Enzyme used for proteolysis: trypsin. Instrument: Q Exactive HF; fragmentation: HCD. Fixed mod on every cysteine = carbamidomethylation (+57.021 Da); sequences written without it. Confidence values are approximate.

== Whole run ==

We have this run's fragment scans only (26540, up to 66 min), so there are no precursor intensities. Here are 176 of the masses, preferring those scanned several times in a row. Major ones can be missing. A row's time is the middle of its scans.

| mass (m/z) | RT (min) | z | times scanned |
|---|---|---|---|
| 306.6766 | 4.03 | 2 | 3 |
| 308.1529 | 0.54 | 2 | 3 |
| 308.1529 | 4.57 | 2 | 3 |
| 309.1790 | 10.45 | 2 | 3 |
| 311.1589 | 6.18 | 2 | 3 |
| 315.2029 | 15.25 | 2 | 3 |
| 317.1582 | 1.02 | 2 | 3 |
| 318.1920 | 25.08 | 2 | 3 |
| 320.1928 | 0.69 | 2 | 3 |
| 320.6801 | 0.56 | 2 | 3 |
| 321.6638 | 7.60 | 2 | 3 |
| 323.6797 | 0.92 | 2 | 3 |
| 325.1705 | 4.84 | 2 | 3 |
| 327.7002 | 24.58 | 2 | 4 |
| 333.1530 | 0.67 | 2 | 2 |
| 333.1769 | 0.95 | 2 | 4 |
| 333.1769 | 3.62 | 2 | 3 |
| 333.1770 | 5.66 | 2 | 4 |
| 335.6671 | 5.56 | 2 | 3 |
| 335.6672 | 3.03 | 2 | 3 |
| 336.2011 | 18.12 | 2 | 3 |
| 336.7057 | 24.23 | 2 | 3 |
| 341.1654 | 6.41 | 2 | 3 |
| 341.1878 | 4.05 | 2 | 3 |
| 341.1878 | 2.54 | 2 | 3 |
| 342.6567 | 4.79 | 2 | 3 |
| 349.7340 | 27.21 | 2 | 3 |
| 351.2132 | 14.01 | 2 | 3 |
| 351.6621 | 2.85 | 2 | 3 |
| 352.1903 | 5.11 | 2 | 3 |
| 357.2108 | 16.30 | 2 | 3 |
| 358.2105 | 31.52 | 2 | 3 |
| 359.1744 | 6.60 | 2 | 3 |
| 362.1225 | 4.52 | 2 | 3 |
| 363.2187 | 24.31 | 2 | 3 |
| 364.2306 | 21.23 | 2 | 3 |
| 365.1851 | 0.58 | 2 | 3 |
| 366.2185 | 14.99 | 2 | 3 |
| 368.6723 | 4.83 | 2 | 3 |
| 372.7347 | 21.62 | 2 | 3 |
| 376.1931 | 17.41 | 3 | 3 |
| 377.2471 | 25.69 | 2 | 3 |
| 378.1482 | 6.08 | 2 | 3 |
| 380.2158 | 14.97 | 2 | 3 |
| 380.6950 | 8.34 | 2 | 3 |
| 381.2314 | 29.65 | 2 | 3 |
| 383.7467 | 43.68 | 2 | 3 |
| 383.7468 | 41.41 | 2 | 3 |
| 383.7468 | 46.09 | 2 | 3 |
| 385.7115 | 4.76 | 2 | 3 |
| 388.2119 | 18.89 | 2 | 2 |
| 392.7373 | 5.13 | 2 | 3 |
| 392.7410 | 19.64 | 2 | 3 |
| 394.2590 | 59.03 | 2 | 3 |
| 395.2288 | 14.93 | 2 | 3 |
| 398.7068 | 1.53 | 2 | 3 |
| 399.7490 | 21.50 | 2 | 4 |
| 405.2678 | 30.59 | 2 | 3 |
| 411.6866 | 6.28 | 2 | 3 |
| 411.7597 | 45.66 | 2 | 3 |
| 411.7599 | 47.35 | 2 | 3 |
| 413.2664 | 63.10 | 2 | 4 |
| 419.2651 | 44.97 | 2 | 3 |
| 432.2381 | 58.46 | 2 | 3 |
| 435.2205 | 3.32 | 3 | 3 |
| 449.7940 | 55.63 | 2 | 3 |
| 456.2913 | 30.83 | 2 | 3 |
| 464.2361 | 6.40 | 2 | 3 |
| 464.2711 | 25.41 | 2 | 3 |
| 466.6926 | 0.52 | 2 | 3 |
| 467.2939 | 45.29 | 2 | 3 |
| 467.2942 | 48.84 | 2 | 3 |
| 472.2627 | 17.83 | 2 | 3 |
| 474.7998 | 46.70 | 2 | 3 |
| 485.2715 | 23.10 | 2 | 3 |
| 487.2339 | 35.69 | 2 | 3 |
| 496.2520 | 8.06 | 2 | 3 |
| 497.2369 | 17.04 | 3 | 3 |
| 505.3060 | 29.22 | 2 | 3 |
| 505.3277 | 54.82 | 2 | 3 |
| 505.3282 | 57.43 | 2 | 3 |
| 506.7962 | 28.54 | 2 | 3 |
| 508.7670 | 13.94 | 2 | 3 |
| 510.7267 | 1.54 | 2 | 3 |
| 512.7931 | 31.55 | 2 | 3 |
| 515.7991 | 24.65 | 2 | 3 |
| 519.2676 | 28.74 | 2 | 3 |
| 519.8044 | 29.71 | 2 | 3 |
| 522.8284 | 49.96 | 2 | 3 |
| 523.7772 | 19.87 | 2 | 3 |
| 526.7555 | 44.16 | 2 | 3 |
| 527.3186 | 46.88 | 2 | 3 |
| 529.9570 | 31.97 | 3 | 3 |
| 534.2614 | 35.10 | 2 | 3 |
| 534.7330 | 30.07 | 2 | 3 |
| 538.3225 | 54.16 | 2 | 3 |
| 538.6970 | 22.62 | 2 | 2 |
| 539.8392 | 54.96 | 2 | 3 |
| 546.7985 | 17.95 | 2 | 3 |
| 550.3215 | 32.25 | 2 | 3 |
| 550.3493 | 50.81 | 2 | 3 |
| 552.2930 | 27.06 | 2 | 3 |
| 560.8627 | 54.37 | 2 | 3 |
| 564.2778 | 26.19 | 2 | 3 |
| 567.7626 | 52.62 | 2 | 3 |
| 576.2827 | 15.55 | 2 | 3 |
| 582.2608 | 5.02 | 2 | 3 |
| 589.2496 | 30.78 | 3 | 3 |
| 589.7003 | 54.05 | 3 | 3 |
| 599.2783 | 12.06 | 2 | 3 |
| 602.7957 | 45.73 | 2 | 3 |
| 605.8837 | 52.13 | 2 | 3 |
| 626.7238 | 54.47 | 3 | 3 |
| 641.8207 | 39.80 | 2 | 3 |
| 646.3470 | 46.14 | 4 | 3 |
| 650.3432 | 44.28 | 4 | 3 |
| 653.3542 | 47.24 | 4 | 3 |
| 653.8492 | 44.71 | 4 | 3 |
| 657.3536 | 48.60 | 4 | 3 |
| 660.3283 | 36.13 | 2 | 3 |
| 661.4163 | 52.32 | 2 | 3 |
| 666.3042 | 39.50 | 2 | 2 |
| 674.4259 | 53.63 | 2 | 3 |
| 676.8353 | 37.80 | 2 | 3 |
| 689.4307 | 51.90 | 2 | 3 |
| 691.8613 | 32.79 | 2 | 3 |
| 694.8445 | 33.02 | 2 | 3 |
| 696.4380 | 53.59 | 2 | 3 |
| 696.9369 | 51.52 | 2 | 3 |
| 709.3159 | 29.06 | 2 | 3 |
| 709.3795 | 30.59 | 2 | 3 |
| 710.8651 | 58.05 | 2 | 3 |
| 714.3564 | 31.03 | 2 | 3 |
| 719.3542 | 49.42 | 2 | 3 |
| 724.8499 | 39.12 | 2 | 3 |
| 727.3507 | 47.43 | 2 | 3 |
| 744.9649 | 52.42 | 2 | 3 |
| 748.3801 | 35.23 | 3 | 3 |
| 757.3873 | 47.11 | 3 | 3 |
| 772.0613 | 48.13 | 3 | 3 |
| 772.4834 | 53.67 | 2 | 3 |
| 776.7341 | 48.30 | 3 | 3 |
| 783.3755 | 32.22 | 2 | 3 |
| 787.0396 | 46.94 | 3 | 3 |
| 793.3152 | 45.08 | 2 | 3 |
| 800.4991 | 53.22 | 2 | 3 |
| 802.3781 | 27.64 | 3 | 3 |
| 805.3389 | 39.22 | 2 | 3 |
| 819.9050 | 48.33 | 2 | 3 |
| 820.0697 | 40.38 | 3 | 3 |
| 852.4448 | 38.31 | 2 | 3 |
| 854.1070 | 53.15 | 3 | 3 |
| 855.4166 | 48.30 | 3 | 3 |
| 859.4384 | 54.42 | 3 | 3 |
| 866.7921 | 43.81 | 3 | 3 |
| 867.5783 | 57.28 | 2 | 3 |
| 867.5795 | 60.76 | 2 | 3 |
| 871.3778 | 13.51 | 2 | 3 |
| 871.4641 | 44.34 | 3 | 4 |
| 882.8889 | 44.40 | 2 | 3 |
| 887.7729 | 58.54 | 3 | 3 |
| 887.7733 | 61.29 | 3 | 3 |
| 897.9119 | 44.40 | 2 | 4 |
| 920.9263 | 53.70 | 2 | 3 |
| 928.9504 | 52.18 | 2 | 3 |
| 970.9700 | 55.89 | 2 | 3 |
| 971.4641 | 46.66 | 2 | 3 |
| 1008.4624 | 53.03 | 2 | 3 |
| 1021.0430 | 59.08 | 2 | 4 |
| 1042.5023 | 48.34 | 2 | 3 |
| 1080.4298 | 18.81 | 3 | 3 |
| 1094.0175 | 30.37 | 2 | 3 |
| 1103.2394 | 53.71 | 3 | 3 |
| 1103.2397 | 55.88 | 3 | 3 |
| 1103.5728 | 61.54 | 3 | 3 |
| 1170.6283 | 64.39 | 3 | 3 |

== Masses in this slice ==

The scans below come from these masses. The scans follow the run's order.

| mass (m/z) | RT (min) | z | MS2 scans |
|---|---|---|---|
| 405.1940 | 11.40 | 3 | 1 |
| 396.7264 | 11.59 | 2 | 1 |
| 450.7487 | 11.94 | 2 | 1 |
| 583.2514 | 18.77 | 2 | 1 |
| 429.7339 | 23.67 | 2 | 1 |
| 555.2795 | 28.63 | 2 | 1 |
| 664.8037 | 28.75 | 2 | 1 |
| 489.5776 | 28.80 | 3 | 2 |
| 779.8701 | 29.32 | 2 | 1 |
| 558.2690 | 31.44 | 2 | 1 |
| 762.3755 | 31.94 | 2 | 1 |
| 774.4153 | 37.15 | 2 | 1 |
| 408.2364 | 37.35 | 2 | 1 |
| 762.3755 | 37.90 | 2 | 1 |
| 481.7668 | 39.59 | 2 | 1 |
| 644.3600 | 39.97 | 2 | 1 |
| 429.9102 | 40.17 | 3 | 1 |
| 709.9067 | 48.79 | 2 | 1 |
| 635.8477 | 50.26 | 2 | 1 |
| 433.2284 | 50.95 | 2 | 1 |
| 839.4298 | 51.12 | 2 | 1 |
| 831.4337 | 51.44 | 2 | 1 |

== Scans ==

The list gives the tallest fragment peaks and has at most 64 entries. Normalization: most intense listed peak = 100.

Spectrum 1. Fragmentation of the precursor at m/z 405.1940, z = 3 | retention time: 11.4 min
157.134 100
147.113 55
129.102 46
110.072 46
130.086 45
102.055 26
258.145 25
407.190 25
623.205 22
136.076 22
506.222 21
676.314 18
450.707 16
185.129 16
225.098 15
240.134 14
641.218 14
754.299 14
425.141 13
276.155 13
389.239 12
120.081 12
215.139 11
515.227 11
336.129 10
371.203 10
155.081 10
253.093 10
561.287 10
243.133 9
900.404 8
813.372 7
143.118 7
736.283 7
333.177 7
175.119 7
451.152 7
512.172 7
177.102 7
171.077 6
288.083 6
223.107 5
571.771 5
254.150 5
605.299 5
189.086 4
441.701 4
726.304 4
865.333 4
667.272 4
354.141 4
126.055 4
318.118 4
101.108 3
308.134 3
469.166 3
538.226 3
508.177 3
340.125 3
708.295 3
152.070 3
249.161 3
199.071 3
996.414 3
Sequence: ALESHDGDIEK
Match probability: 0.99
Other contenders: -
Peak identities: y1 147.113, y2 276.155, y3 389.239, y5 561.287, y6 676.314, y7 813.372, y7(2+) 407.190, y8 900.404, y8(2+) 450.707, y9(2+) 515.227, y10(2+) 571.771, b2 185.129, y1-H2O 129.102, y1-NH3 130.086, y2-H2O 258.145, y8-H2O(2+) 441.701, y9-H2O(2+) 506.222, a2 157.134, internal-LE-CO 215.139, internal-SH 225.098, internal-LE 243.133, internal-HD 253.093, internal-DGD 288.083, internal-ESH-H2O 336.129, internal-SHD 340.125, internal-ESH 354.141, internal-HDGD 425.141, internal-ESHD 469.166, K immonium 101.108, E immonium 102.055, H immonium 110.072

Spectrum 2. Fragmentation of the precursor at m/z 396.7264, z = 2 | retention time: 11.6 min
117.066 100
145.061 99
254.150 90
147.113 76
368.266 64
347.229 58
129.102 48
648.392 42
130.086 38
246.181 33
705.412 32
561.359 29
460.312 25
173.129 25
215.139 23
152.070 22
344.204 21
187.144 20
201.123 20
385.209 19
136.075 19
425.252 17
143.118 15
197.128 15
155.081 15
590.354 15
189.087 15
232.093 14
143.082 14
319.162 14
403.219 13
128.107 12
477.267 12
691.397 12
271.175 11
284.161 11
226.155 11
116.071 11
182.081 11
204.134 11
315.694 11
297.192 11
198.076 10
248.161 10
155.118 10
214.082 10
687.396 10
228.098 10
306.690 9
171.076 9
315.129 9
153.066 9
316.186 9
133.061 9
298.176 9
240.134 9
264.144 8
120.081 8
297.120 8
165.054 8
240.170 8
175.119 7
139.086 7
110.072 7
Sequence: SGSTITVK
Match probability: 0.99
Other contenders: -
Peak identities: y1 147.113, y2 246.181, y3 347.229, y4 460.312, y5 561.359, y6 648.392, y7 705.412, b2 145.061, b3 232.093, y1-H2O 129.102, y1-NH3 130.086, y6-H2O(2+) 315.694, y6-NH3(2+) 316.186, y7-H2O 687.396, y7-H2O(2+) 344.204, b3-H2O 214.082, b4-H2O 315.129, a2 117.066, internal-ST-H2O 171.076, internal-TV-CO 173.129, internal-TI-CO 187.144, internal-ST 189.087, internal-TI-H2O 197.128, internal-TV 201.123, internal-TI 215.139, internal-STIT 403.219

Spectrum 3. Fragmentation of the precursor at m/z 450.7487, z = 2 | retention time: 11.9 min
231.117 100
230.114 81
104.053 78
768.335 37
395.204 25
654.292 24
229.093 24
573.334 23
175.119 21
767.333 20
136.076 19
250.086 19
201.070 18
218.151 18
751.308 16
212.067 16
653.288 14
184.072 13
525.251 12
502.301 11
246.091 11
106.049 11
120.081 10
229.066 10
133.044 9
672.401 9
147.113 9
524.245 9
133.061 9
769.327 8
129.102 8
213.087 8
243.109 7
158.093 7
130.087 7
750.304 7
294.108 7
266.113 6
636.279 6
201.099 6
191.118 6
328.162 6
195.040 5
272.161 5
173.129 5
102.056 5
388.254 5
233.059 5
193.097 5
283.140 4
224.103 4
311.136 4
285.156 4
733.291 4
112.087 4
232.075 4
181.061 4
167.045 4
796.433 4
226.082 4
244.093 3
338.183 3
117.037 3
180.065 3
Sequence: NNVANGIAK
Match probability: 0.99
Other contenders: -
Peak identities: y1 147.113, y2 218.151, y4 388.254, y5 502.301, y6 573.334, y7 672.401, b2 229.093, b3 328.162, y1-H2O 129.102, y1-NH3 130.087, b2-NH3 212.067, b3-NH3 311.136, a2 201.099

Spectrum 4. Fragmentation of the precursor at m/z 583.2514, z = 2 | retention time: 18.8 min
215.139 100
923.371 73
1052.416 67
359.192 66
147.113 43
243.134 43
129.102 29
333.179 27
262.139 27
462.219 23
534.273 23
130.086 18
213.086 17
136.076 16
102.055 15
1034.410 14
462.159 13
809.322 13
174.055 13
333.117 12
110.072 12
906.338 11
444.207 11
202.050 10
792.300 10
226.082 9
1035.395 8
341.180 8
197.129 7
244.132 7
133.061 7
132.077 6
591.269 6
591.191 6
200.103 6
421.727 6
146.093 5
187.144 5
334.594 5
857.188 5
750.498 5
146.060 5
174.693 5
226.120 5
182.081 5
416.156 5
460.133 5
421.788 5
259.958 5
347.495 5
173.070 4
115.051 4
Sequence: IENW[Dioxidation]EEADK
Match probability: 0.90
Other contenders: -
Peak identities: y1 147.113, y2 262.139, y3 333.179, y4 462.219, y7 923.371, y8 1052.416, b2 243.134, y1-H2O 129.102, y1-NH3 130.086, y2-H2O 244.132, y4-H2O 444.207, y6-NH3 792.300, y8-H2O 1034.410, y8-NH3 1035.395, a2 215.139, internal-NW[Dioxidation] 333.117, internal-ENW[Dioxidation] 462.159, E immonium 102.055

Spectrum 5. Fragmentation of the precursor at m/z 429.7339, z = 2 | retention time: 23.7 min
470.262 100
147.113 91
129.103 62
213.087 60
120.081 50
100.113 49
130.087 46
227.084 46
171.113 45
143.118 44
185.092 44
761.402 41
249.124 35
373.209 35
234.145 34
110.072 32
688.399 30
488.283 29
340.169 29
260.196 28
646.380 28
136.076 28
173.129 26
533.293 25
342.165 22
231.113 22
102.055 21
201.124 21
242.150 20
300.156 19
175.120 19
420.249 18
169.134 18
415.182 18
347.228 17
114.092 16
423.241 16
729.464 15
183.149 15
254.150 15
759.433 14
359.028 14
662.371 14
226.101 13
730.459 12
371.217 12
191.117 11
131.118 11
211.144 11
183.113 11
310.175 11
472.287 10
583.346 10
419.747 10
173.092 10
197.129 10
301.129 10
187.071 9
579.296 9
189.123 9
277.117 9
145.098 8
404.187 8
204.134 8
Sequence: PDLGELSK
Match probability: 0.99
Other contenders: -
Peak identities: y1 147.113, y2 234.145, y3 347.228, y5 533.293, y6 646.380, y7 761.402, b2 213.087, y1-H2O 129.103, y1-NH3 130.087, a2 185.092, internal-LGE 300.156, internal-DLGE 415.182, E immonium 102.055

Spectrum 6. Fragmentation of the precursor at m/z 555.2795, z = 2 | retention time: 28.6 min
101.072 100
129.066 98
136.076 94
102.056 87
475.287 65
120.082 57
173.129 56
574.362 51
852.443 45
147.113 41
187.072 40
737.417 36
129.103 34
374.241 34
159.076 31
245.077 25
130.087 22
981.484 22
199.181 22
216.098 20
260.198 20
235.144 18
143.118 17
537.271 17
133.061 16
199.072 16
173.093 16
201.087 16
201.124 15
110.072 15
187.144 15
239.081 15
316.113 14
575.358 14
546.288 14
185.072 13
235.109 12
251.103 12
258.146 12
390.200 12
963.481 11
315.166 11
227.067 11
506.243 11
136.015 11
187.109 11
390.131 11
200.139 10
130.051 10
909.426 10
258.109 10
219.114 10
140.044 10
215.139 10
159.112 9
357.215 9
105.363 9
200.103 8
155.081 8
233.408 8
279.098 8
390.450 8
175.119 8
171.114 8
Sequence: GAEDYVTNLK
Match probability: 0.99
Other contenders: -
Peak identities: y1 147.113, y2 260.198, y3 374.241, y4 475.287, y5 574.362, y6 737.417, y7 852.443, y8 981.484, b2 129.066, b3 258.109, y1-H2O 129.103, y1-NH3 130.087, y3-NH3 357.215, y8-H2O 963.481, a2 101.072, internal-AE-CO 173.093, internal-VT-CO 173.129, internal-AE 201.087, internal-VT 201.124, internal-TN 216.098, internal-ED-H2O 227.067, internal-ED 245.077, internal-DY-CO 251.103, internal-DY 279.098, internal-VTN 315.166, internal-AED 316.113, E immonium 102.056, Y immonium 136.076

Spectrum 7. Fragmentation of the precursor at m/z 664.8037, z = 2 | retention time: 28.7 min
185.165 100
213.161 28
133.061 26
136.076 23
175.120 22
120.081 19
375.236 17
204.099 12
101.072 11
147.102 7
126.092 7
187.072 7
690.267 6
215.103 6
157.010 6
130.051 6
Sequence: unknown

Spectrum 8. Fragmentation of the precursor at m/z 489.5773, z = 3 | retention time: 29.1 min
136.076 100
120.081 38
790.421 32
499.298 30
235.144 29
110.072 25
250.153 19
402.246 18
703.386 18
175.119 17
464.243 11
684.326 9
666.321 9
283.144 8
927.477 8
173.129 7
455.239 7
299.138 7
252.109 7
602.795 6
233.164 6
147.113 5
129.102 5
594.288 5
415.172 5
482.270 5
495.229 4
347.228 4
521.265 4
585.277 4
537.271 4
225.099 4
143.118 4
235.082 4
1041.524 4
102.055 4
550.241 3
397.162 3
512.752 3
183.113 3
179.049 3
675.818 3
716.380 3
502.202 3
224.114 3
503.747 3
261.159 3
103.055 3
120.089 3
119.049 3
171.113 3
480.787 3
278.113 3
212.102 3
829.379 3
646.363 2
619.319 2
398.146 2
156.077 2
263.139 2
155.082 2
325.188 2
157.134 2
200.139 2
Sequence: VYYNHSGFPGGIR
Match probability: 0.99
Other contenders: -
Peak identities: y1 175.119, y4 402.246, y5 499.298, y5(2+) 250.153, y6 646.363, y7 703.386, y8 790.421, y9 927.477, y9(2+) 464.243, y10 1041.524, y10(2+) 521.265, y11(2+) 602.795, y12(2+) 684.326, b2 263.139, y5-NH3 482.270, y9-H2O(2+) 455.239, y10-NH3(2+) 512.752, y11-NH3(2+) 594.288, y12-NH3(2+) 675.818, a2 235.144, internal-GI-CO 143.118, internal-PG 155.082, internal-GI 171.113, internal-PGG 212.102, internal-NH-CO 224.114, internal-HS 225.099, internal-NH 252.109, internal-YN 278.113, internal-PGGI 325.188, internal-YNH 415.172, internal-YNHS 502.202, H immonium 110.072, F immonium 120.081, Y immonium 136.076

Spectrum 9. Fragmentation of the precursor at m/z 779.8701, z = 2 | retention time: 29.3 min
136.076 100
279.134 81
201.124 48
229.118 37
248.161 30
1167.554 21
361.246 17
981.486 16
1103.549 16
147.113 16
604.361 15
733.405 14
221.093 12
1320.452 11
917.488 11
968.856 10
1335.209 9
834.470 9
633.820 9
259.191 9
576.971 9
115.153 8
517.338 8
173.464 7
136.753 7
Sequence: DLYGEM[Oxidation]TESGVITK
Match probability: 0.99
Other contenders: -
Peak identities: y1 147.113, y2 248.161, y3 361.246, y5 517.338, y6 604.361, y7 733.405, y8 834.470, y9 981.486, y11 1167.554, b2 229.118, y9-CH4SO 917.488, a2 201.124, internal-YG 221.093, Y immonium 136.076

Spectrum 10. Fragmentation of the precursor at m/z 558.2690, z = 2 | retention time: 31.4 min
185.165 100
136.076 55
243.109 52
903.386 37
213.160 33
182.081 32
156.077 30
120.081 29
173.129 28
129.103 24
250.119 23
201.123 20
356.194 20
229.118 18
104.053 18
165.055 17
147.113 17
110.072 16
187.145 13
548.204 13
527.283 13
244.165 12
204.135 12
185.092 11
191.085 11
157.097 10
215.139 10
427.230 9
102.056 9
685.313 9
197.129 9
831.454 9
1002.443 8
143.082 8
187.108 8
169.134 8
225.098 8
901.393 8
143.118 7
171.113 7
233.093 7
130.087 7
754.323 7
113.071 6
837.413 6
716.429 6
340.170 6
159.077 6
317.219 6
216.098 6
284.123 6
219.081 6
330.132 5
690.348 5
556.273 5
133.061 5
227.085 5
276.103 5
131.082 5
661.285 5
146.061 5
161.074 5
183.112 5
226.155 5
Sequence: IVSMEEAISH
Match probability: 0.90
Other contenders: -
Peak identities: y1 156.077, y2 243.109, y3 356.194, y4 427.230, y5 556.273, y6 685.313, y8 903.386, b2 213.160, y2-H2O 225.098, a2 185.165, internal-EEA 330.132, E immonium 102.056, M immonium 104.053, H immonium 110.072

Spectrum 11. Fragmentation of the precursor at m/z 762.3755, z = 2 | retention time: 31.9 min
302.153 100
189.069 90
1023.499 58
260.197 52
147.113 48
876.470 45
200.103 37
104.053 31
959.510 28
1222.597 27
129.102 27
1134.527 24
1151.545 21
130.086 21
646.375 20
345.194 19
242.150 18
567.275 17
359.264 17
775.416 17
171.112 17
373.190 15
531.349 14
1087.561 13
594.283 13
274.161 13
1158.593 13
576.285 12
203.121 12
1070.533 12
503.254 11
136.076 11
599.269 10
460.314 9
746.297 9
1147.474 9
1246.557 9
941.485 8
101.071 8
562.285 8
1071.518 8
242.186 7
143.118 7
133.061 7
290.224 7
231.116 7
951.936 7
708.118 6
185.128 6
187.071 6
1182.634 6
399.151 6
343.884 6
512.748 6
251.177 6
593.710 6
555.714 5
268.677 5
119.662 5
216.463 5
Sequence: MGLAQM[Oxidation]TEDATVIK
Match probability: 0.99
Other contenders: -
Peak identities: y1 147.113, y2 260.197, y3 359.264, y4 460.314, y5 531.349, y6 646.375, y7 775.416, y8 876.470, y9 1023.499, y10(2+) 576.285, y11 1222.597, b2 189.069, b3 302.153, b4 373.190, y1-H2O 129.102, y1-NH3 130.086, y2-H2O 242.186, y9-CH4SO 959.510, y9-H2O(2+) 503.254, y10-CH4SO 1087.561, y10-NH3 1134.527, y10-H2O(2+) 567.275, y11-CH4SO 1158.593, b11-H2O 1147.474, a3 274.161, a4 345.194, internal-GL-CO 143.118, internal-GL 171.112, internal-LA 185.128, internal-DA 187.071, internal-AQ 200.103, internal-GLA 242.150, Q immonium 101.071, M immonium 104.053

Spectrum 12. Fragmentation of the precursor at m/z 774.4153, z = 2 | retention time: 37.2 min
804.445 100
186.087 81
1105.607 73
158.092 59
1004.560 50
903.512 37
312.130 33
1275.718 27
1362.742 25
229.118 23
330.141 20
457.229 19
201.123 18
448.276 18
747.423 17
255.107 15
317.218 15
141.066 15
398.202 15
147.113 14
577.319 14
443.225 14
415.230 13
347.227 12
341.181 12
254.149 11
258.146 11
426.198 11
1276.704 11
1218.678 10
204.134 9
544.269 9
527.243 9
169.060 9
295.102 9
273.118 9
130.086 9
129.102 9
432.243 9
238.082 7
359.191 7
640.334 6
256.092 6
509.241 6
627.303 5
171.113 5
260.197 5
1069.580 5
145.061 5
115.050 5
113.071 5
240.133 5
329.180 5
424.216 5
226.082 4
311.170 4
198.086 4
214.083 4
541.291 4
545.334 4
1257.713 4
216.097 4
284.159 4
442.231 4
Sequence: NASGLTTVGGIETSIK
Match probability: 0.99
Other contenders: -
Peak identities: y1 147.113, y2 260.197, y3 347.227, y4 448.276, y5 577.319, y7 747.423, y8 804.445, y9 903.512, y10 1004.560, y11 1105.607, y13 1275.718, y14 1362.742, b2 186.087, b3 273.118, b4 330.141, b5 443.225, b6 544.269, y1-H2O 129.102, y1-NH3 130.086, y13-H2O 1257.713, b2-NH3 169.060, b3-H2O 255.107, b3-NH3 256.092, b4-H2O 312.130, b5-NH3 426.198, b6-NH3 527.243, b7-H2O 627.303, a2 158.092, a5 415.230, internal-GG 115.050, internal-SG 145.061, internal-GL 171.113, internal-ASG-H2O 198.086, internal-TV 201.123, internal-ASG 216.097, internal-SGL-H2O 240.133, internal-SGL 258.146, internal-ASGL 329.180, internal-SGLT 359.191

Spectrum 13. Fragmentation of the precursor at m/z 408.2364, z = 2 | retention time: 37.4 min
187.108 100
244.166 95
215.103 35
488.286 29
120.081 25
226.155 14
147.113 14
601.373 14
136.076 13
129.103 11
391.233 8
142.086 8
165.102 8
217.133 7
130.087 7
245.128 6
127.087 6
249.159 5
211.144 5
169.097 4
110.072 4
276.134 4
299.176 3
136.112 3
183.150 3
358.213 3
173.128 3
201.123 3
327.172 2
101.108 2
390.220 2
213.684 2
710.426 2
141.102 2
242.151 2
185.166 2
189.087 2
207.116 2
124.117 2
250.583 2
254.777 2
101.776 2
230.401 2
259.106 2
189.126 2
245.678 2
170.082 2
Sequence: DVIPFPK
Match probability: 0.98
Other contenders: -
Peak identities: y1 147.113, y2 244.166, y3 391.233, y4 488.286, y5 601.373, b2 215.103, y1-H2O 129.103, y1-NH3 130.087, y2-H2O 226.155, a2 187.108, internal-IP-CO 183.150, internal-IP 211.144, internal-PF-CO 217.133, internal-PF 245.128, internal-IPF 358.213, K immonium 101.108, F immonium 120.081

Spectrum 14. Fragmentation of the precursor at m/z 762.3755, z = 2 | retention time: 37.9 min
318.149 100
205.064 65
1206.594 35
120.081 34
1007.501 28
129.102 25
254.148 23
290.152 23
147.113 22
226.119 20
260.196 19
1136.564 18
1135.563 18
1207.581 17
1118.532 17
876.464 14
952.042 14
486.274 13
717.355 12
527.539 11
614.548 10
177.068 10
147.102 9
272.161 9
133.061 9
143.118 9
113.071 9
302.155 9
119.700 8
The same precursor as scan 11, but 6 min later. A modification may sit on another residue here, which would move the fragments between the two sites. Recurring here: that scan's y1, y2 and y8.
Sequence: M[Oxidation]GLAQMTEDATVIK
Match probability: 0.99
Other contenders: -
Peak identities: y1 147.113, y2 260.196, y8 876.464, y9 1007.501, y10 1135.563, y11 1206.594, b2 205.064, b3 318.149, y1-H2O 129.102, y10-NH3 1118.532, b3-CH4SO 254.148, a2 177.068, a3 290.152, internal-ATV 272.161, y10 M+1 1136.564

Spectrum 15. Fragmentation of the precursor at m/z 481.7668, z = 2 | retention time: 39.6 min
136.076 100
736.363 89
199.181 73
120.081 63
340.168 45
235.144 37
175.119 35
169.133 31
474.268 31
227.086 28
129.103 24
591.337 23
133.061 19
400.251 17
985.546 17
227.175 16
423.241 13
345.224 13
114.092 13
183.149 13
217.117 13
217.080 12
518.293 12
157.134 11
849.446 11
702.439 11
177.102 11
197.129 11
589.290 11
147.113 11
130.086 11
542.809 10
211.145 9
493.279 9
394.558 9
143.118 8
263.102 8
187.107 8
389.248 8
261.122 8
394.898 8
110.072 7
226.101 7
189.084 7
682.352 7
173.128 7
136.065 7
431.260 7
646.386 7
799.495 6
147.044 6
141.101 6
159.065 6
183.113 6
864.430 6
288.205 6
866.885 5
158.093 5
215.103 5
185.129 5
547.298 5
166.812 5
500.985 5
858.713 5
Sequence: LIFDEGIR
Match probability: 0.99
Other contenders: -
Peak identities: y1 175.119, y2 288.205, y3 345.224, y4 474.268, y5 589.290, y6 736.363, y7 849.446, b2 227.175, y1-NH3 158.093, a2 199.181, F immonium 120.081

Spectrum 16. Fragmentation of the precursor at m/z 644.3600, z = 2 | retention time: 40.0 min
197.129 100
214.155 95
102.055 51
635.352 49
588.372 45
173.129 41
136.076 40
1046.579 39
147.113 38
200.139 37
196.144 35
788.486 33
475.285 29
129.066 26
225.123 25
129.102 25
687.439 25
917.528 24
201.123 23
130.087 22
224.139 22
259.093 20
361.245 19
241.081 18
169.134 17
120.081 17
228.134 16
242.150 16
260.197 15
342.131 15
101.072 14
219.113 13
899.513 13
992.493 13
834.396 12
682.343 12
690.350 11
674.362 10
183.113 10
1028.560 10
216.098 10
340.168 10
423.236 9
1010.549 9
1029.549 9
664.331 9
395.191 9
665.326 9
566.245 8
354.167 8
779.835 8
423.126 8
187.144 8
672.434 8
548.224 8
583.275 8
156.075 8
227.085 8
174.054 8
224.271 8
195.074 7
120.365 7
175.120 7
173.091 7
Sequence: QIEETVLNTIK
Match probability: 0.99
Other contenders: -
Peak identities: y1 147.113, y2 260.197, y3 361.245, y4 475.285, y5 588.372, y6 687.439, y7 788.486, y8 917.528, y9 1046.579, b2 242.150, y1-H2O 129.102, y1-NH3 130.087, y8-H2O 899.513, y9-H2O 1028.560, y9-NH3 1029.549, b2-H2O 224.139, b2-NH3 225.123, b3-NH3 354.167, b5-H2O 583.275, b6-H2O 682.343, a1 101.072, a2 214.155, precursor-H2O(2+) 635.352, internal-TV-CO 173.129, internal-TV-H2O 183.113, internal-LN-CO 200.139, internal-TV 201.123, internal-NT 216.098, internal-LN 228.134, internal-EE-H2O 241.081, internal-EE 259.093, E immonium 102.055

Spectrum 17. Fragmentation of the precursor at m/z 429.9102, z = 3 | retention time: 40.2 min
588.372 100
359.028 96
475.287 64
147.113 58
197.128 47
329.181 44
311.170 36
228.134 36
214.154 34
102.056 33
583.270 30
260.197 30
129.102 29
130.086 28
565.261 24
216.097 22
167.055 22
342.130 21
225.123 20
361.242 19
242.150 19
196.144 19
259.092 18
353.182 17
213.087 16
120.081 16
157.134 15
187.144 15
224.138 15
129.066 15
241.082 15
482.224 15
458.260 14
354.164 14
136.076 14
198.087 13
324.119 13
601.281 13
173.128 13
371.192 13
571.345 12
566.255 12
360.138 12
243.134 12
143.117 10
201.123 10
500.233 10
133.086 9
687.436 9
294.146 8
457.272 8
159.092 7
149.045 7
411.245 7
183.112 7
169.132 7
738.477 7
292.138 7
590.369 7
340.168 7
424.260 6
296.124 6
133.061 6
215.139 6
Same neutral mass as scan 16, in a different charge state and at about the same time. Shared peaks include scan 16's b2, y1, y2, y3, y4, y5 and y6.
Sequence: QIEETVLNTIK
Match probability: 0.99
Other contenders: -
Peak identities: y1 147.113, y2 260.197, y3 361.242, y4 475.287, y5 588.372, y6 687.436, b2 242.150, b3 371.192, b4 500.233, b5 601.281, y1-H2O 129.102, y1-NH3 130.086, y4-H2O 457.272, y4-NH3 458.260, y5-NH3 571.345, b2-H2O 224.138, b2-NH3 225.123, b3-H2O 353.182, b3-NH3 354.164, b4-H2O 482.224, b5-H2O 583.270, a2 214.154, internal-TV-CO 173.128, internal-TV-H2O 183.112, internal-TI-CO 187.144, internal-TI-H2O 197.128, internal-NT-H2O 198.087, internal-TV 201.123, internal-TI 215.139, internal-NT 216.097, internal-LN 228.134, internal-EE-H2O 241.082, internal-IE 243.134, internal-EE 259.092, internal-LNT-H2O 311.170, internal-LNT 329.181, internal-EET-H2O 342.130, internal-EET 360.138, E immonium 102.056

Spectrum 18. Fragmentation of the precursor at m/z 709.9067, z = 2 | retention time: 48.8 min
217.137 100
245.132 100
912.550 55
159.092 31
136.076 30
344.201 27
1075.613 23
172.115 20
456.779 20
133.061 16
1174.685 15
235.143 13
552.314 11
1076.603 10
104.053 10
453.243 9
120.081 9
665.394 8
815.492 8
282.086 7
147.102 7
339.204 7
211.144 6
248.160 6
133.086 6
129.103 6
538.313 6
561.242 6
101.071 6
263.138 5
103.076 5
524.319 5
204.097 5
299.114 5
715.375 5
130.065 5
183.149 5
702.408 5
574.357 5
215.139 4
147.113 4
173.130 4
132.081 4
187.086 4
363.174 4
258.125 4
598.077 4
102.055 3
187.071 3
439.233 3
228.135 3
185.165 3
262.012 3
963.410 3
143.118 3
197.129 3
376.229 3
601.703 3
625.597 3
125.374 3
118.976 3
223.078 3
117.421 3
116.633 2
Sequence: MIVYPLQNVITK
Match probability: 0.99
Other contenders: -
Peak identities: y1 147.113, y2 248.160, y5 574.357, y6 702.408, y7 815.492, y8 912.550, y8(2+) 456.779, y9 1075.613, y9(2+) 538.313, y10 1174.685, b2 245.132, b3 344.201, y1-H2O 129.103, a2 217.137, internal-PL-CO 183.149, internal-IT-H2O 197.129, internal-PL 211.144, internal-IT 215.139, internal-VY-CO 235.143, internal-VY 263.138, internal-PLQ 339.204, internal-PLQN 453.243, internal-PLQNV 552.314, internal-PLQNVI 665.394, Q immonium 101.071, M immonium 104.053, Y immonium 136.076

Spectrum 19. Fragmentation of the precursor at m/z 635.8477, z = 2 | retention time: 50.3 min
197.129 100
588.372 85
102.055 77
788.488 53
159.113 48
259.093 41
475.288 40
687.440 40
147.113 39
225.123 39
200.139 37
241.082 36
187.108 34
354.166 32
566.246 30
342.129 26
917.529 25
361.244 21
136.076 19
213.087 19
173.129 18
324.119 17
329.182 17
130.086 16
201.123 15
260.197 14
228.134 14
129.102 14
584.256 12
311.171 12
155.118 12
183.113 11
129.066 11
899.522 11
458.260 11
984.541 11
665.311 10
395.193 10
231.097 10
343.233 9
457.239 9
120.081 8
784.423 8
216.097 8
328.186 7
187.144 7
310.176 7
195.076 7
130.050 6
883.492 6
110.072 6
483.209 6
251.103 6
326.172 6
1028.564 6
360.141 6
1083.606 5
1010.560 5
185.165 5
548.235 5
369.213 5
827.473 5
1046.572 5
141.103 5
Against scan 16, this peptide measures about 17.02 Da lighter. The peaks in common include that scan's y2, y3, y4, y5, y6, y7, y8 and y9. Moved by the same mass: that scan's b2 to 225.123.
Sequence: [Gln->pyro-Glu]-QIEETVLNTIK
Match probability: 0.99
Other contenders: -
Peak identities: y1 147.113, y2 260.197, y3 361.244, y4 475.288, y5 588.372, y6 687.440, y7 788.488, y8 917.529, y9 1046.572, b2 225.123, b3 354.166, b4 483.209, b5 584.256, y1-H2O 129.102, y1-NH3 130.086, y3-H2O 343.233, y4-NH3 458.260, y8-H2O 899.522, y9-H2O 1028.564, b5-H2O 566.246, b6-H2O 665.311, a2 197.129, a3 326.172, internal-TV-CO 173.129, internal-TV-H2O 183.113, internal-LN-CO 200.139, internal-TV 201.123, internal-ET-H2O 213.087, internal-NT 216.097, internal-LN 228.134, internal-ET 231.097, internal-EE-H2O 241.082, internal-EE 259.093, internal-LNT-H2O 311.171, internal-LNT 329.182, internal-EET-H2O 342.129, internal-EET 360.141, E immonium 102.055

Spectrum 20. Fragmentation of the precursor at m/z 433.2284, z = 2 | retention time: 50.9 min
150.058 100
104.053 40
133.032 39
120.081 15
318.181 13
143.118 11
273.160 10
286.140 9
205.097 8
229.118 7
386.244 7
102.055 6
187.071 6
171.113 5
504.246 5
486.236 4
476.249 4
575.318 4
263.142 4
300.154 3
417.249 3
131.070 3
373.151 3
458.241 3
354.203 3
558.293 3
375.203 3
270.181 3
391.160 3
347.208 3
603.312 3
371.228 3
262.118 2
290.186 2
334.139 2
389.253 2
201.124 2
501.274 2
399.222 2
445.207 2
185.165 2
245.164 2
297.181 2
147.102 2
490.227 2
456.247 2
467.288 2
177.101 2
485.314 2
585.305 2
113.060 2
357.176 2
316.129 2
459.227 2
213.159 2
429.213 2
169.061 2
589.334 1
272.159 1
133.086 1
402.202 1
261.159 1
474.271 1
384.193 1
Sequence: FGIVEGLM
Match probability: 0.95
Other contenders: -
Peak identities: y1 150.058, y2 263.142, b2 205.097, b3 318.181, b4 417.249, b6 603.312, b6-H2O 585.305, a2 177.101, a3 290.186, a4 389.253, a6 575.318, internal-GI-CO 143.118, internal-EG-H2O 169.061, internal-GI 171.113, internal-IV-CO 185.165, internal-EG 187.071, internal-VE-CO 201.124, internal-IV 213.159, internal-VE 229.118, internal-GIV 270.181, internal-VEG 286.140, internal-EGL 300.154, internal-GIVE 399.222, E immonium 102.055, M immonium 104.053, F immonium 120.081

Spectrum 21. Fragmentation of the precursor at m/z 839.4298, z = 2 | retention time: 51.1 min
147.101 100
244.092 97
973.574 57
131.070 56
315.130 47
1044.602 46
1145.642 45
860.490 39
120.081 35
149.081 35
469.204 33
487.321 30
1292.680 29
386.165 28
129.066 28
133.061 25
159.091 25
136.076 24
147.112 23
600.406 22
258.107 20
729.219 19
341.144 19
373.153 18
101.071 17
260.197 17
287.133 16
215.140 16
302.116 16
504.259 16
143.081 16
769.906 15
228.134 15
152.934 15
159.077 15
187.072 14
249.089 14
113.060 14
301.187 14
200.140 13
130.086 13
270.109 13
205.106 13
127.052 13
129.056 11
Sequence: GADAAM[Oxidation]TAIEMINLIK
Match probability: 0.99
Other contenders: -
Peak identities: y1 147.112, y2 260.197, y4 487.321, y5 600.406, y7 860.490, y8 973.574, y9 1044.602, y10 1145.642, y11 1292.680, b2 129.066, b3 244.092, b4 315.130, b5 386.165, y1-NH3 130.086, b6-CH4SO 469.204, a2 101.071, a4 287.133, internal-AA 143.081, internal-AD-CO 159.077, internal-AD 187.072, internal-IN-CO 200.140, internal-IN 228.134, internal-M[Oxidation]T 249.089, internal-ADA 258.107

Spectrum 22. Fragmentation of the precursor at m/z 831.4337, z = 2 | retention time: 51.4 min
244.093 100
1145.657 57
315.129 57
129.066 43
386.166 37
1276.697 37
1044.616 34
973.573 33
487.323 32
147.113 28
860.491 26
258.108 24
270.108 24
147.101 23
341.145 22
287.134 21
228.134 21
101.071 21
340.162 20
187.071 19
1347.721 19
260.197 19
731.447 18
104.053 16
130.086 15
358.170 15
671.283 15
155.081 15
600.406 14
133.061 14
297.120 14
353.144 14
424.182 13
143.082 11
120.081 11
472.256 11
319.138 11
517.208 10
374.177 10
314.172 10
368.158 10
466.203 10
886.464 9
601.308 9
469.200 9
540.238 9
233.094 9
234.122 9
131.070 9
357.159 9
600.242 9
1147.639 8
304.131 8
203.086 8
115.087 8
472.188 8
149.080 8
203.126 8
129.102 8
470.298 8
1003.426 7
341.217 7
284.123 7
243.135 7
Relative to scan 21, the neutral mass is about 15.99 Da lighter. Recurring here: scan 21's y1, y2, y4, y5, y7, y8, y9 and y10. Moved by the same mass: scan 21's y11 to 1276.697.
Sequence: GADAAMTAIEMINLIK
Match probability: 0.99
Other contenders: -
Peak identities: y1 147.113, y2 260.197, y4 487.323, y5 600.406, y6 731.447, y7 860.491, y8 973.573, y9 1044.616, y10 1145.657, y11 1276.697, b2 129.066, b3 244.093, b4 315.129, b5 386.166, b6 517.208, y1-H2O 129.102, y1-NH3 130.086, y4-NH3 470.298, b4-H2O 297.120, b5-H2O 368.158, b7-H2O 600.242, b8-H2O 671.283, a2 101.071, a4 287.134, a5 358.170, internal-AA-CO 115.087, internal-AA 143.082, internal-AD 187.071, internal-AM 203.086, internal-IN 228.134, internal-MT 233.094, internal-IE 243.135, internal-ADA 258.108, internal-AMT 304.131, internal-AIE 314.172, internal-INL 341.217, internal-IEM 374.177, internal-MINL 472.256, M immonium 104.053

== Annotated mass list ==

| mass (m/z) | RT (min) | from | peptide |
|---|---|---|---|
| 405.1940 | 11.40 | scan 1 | ALESHDGDIEK |
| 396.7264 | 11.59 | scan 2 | SGSTITVK |
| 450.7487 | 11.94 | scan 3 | NNVANGIAK |
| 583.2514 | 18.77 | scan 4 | IENW[Dioxidation]EEADK |
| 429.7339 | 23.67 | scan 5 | PDLGELSK |
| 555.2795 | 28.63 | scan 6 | GAEDYVTNLK |
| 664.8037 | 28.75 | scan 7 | not assigned |
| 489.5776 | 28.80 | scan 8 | VYYNHSGFPGGIR |
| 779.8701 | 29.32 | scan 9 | DLYGEM[Oxidation]TESGVITK |
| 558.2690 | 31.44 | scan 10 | IVSMEEAISH |
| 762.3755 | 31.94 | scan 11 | MGLAQM[Oxidation]TEDATVIK |
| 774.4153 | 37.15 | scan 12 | NASGLTTVGGIETSIK |
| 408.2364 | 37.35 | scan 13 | DVIPFPK |
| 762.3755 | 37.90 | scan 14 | M[Oxidation]GLAQMTEDATVIK |
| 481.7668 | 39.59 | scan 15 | LIFDEGIR |
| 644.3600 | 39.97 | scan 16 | QIEETVLNTIK |
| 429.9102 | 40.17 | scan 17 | QIEETVLNTIK |
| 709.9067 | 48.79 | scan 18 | MIVYPLQNVITK |
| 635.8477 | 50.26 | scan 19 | [Gln->pyro-Glu]-QIEETVLNTIK |
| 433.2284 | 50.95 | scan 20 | FGIVEGLM |
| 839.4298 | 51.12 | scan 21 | GADAAM[Oxidation]TAIEMINLIK |
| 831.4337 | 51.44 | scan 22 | GADAAMTAIEMINLIK |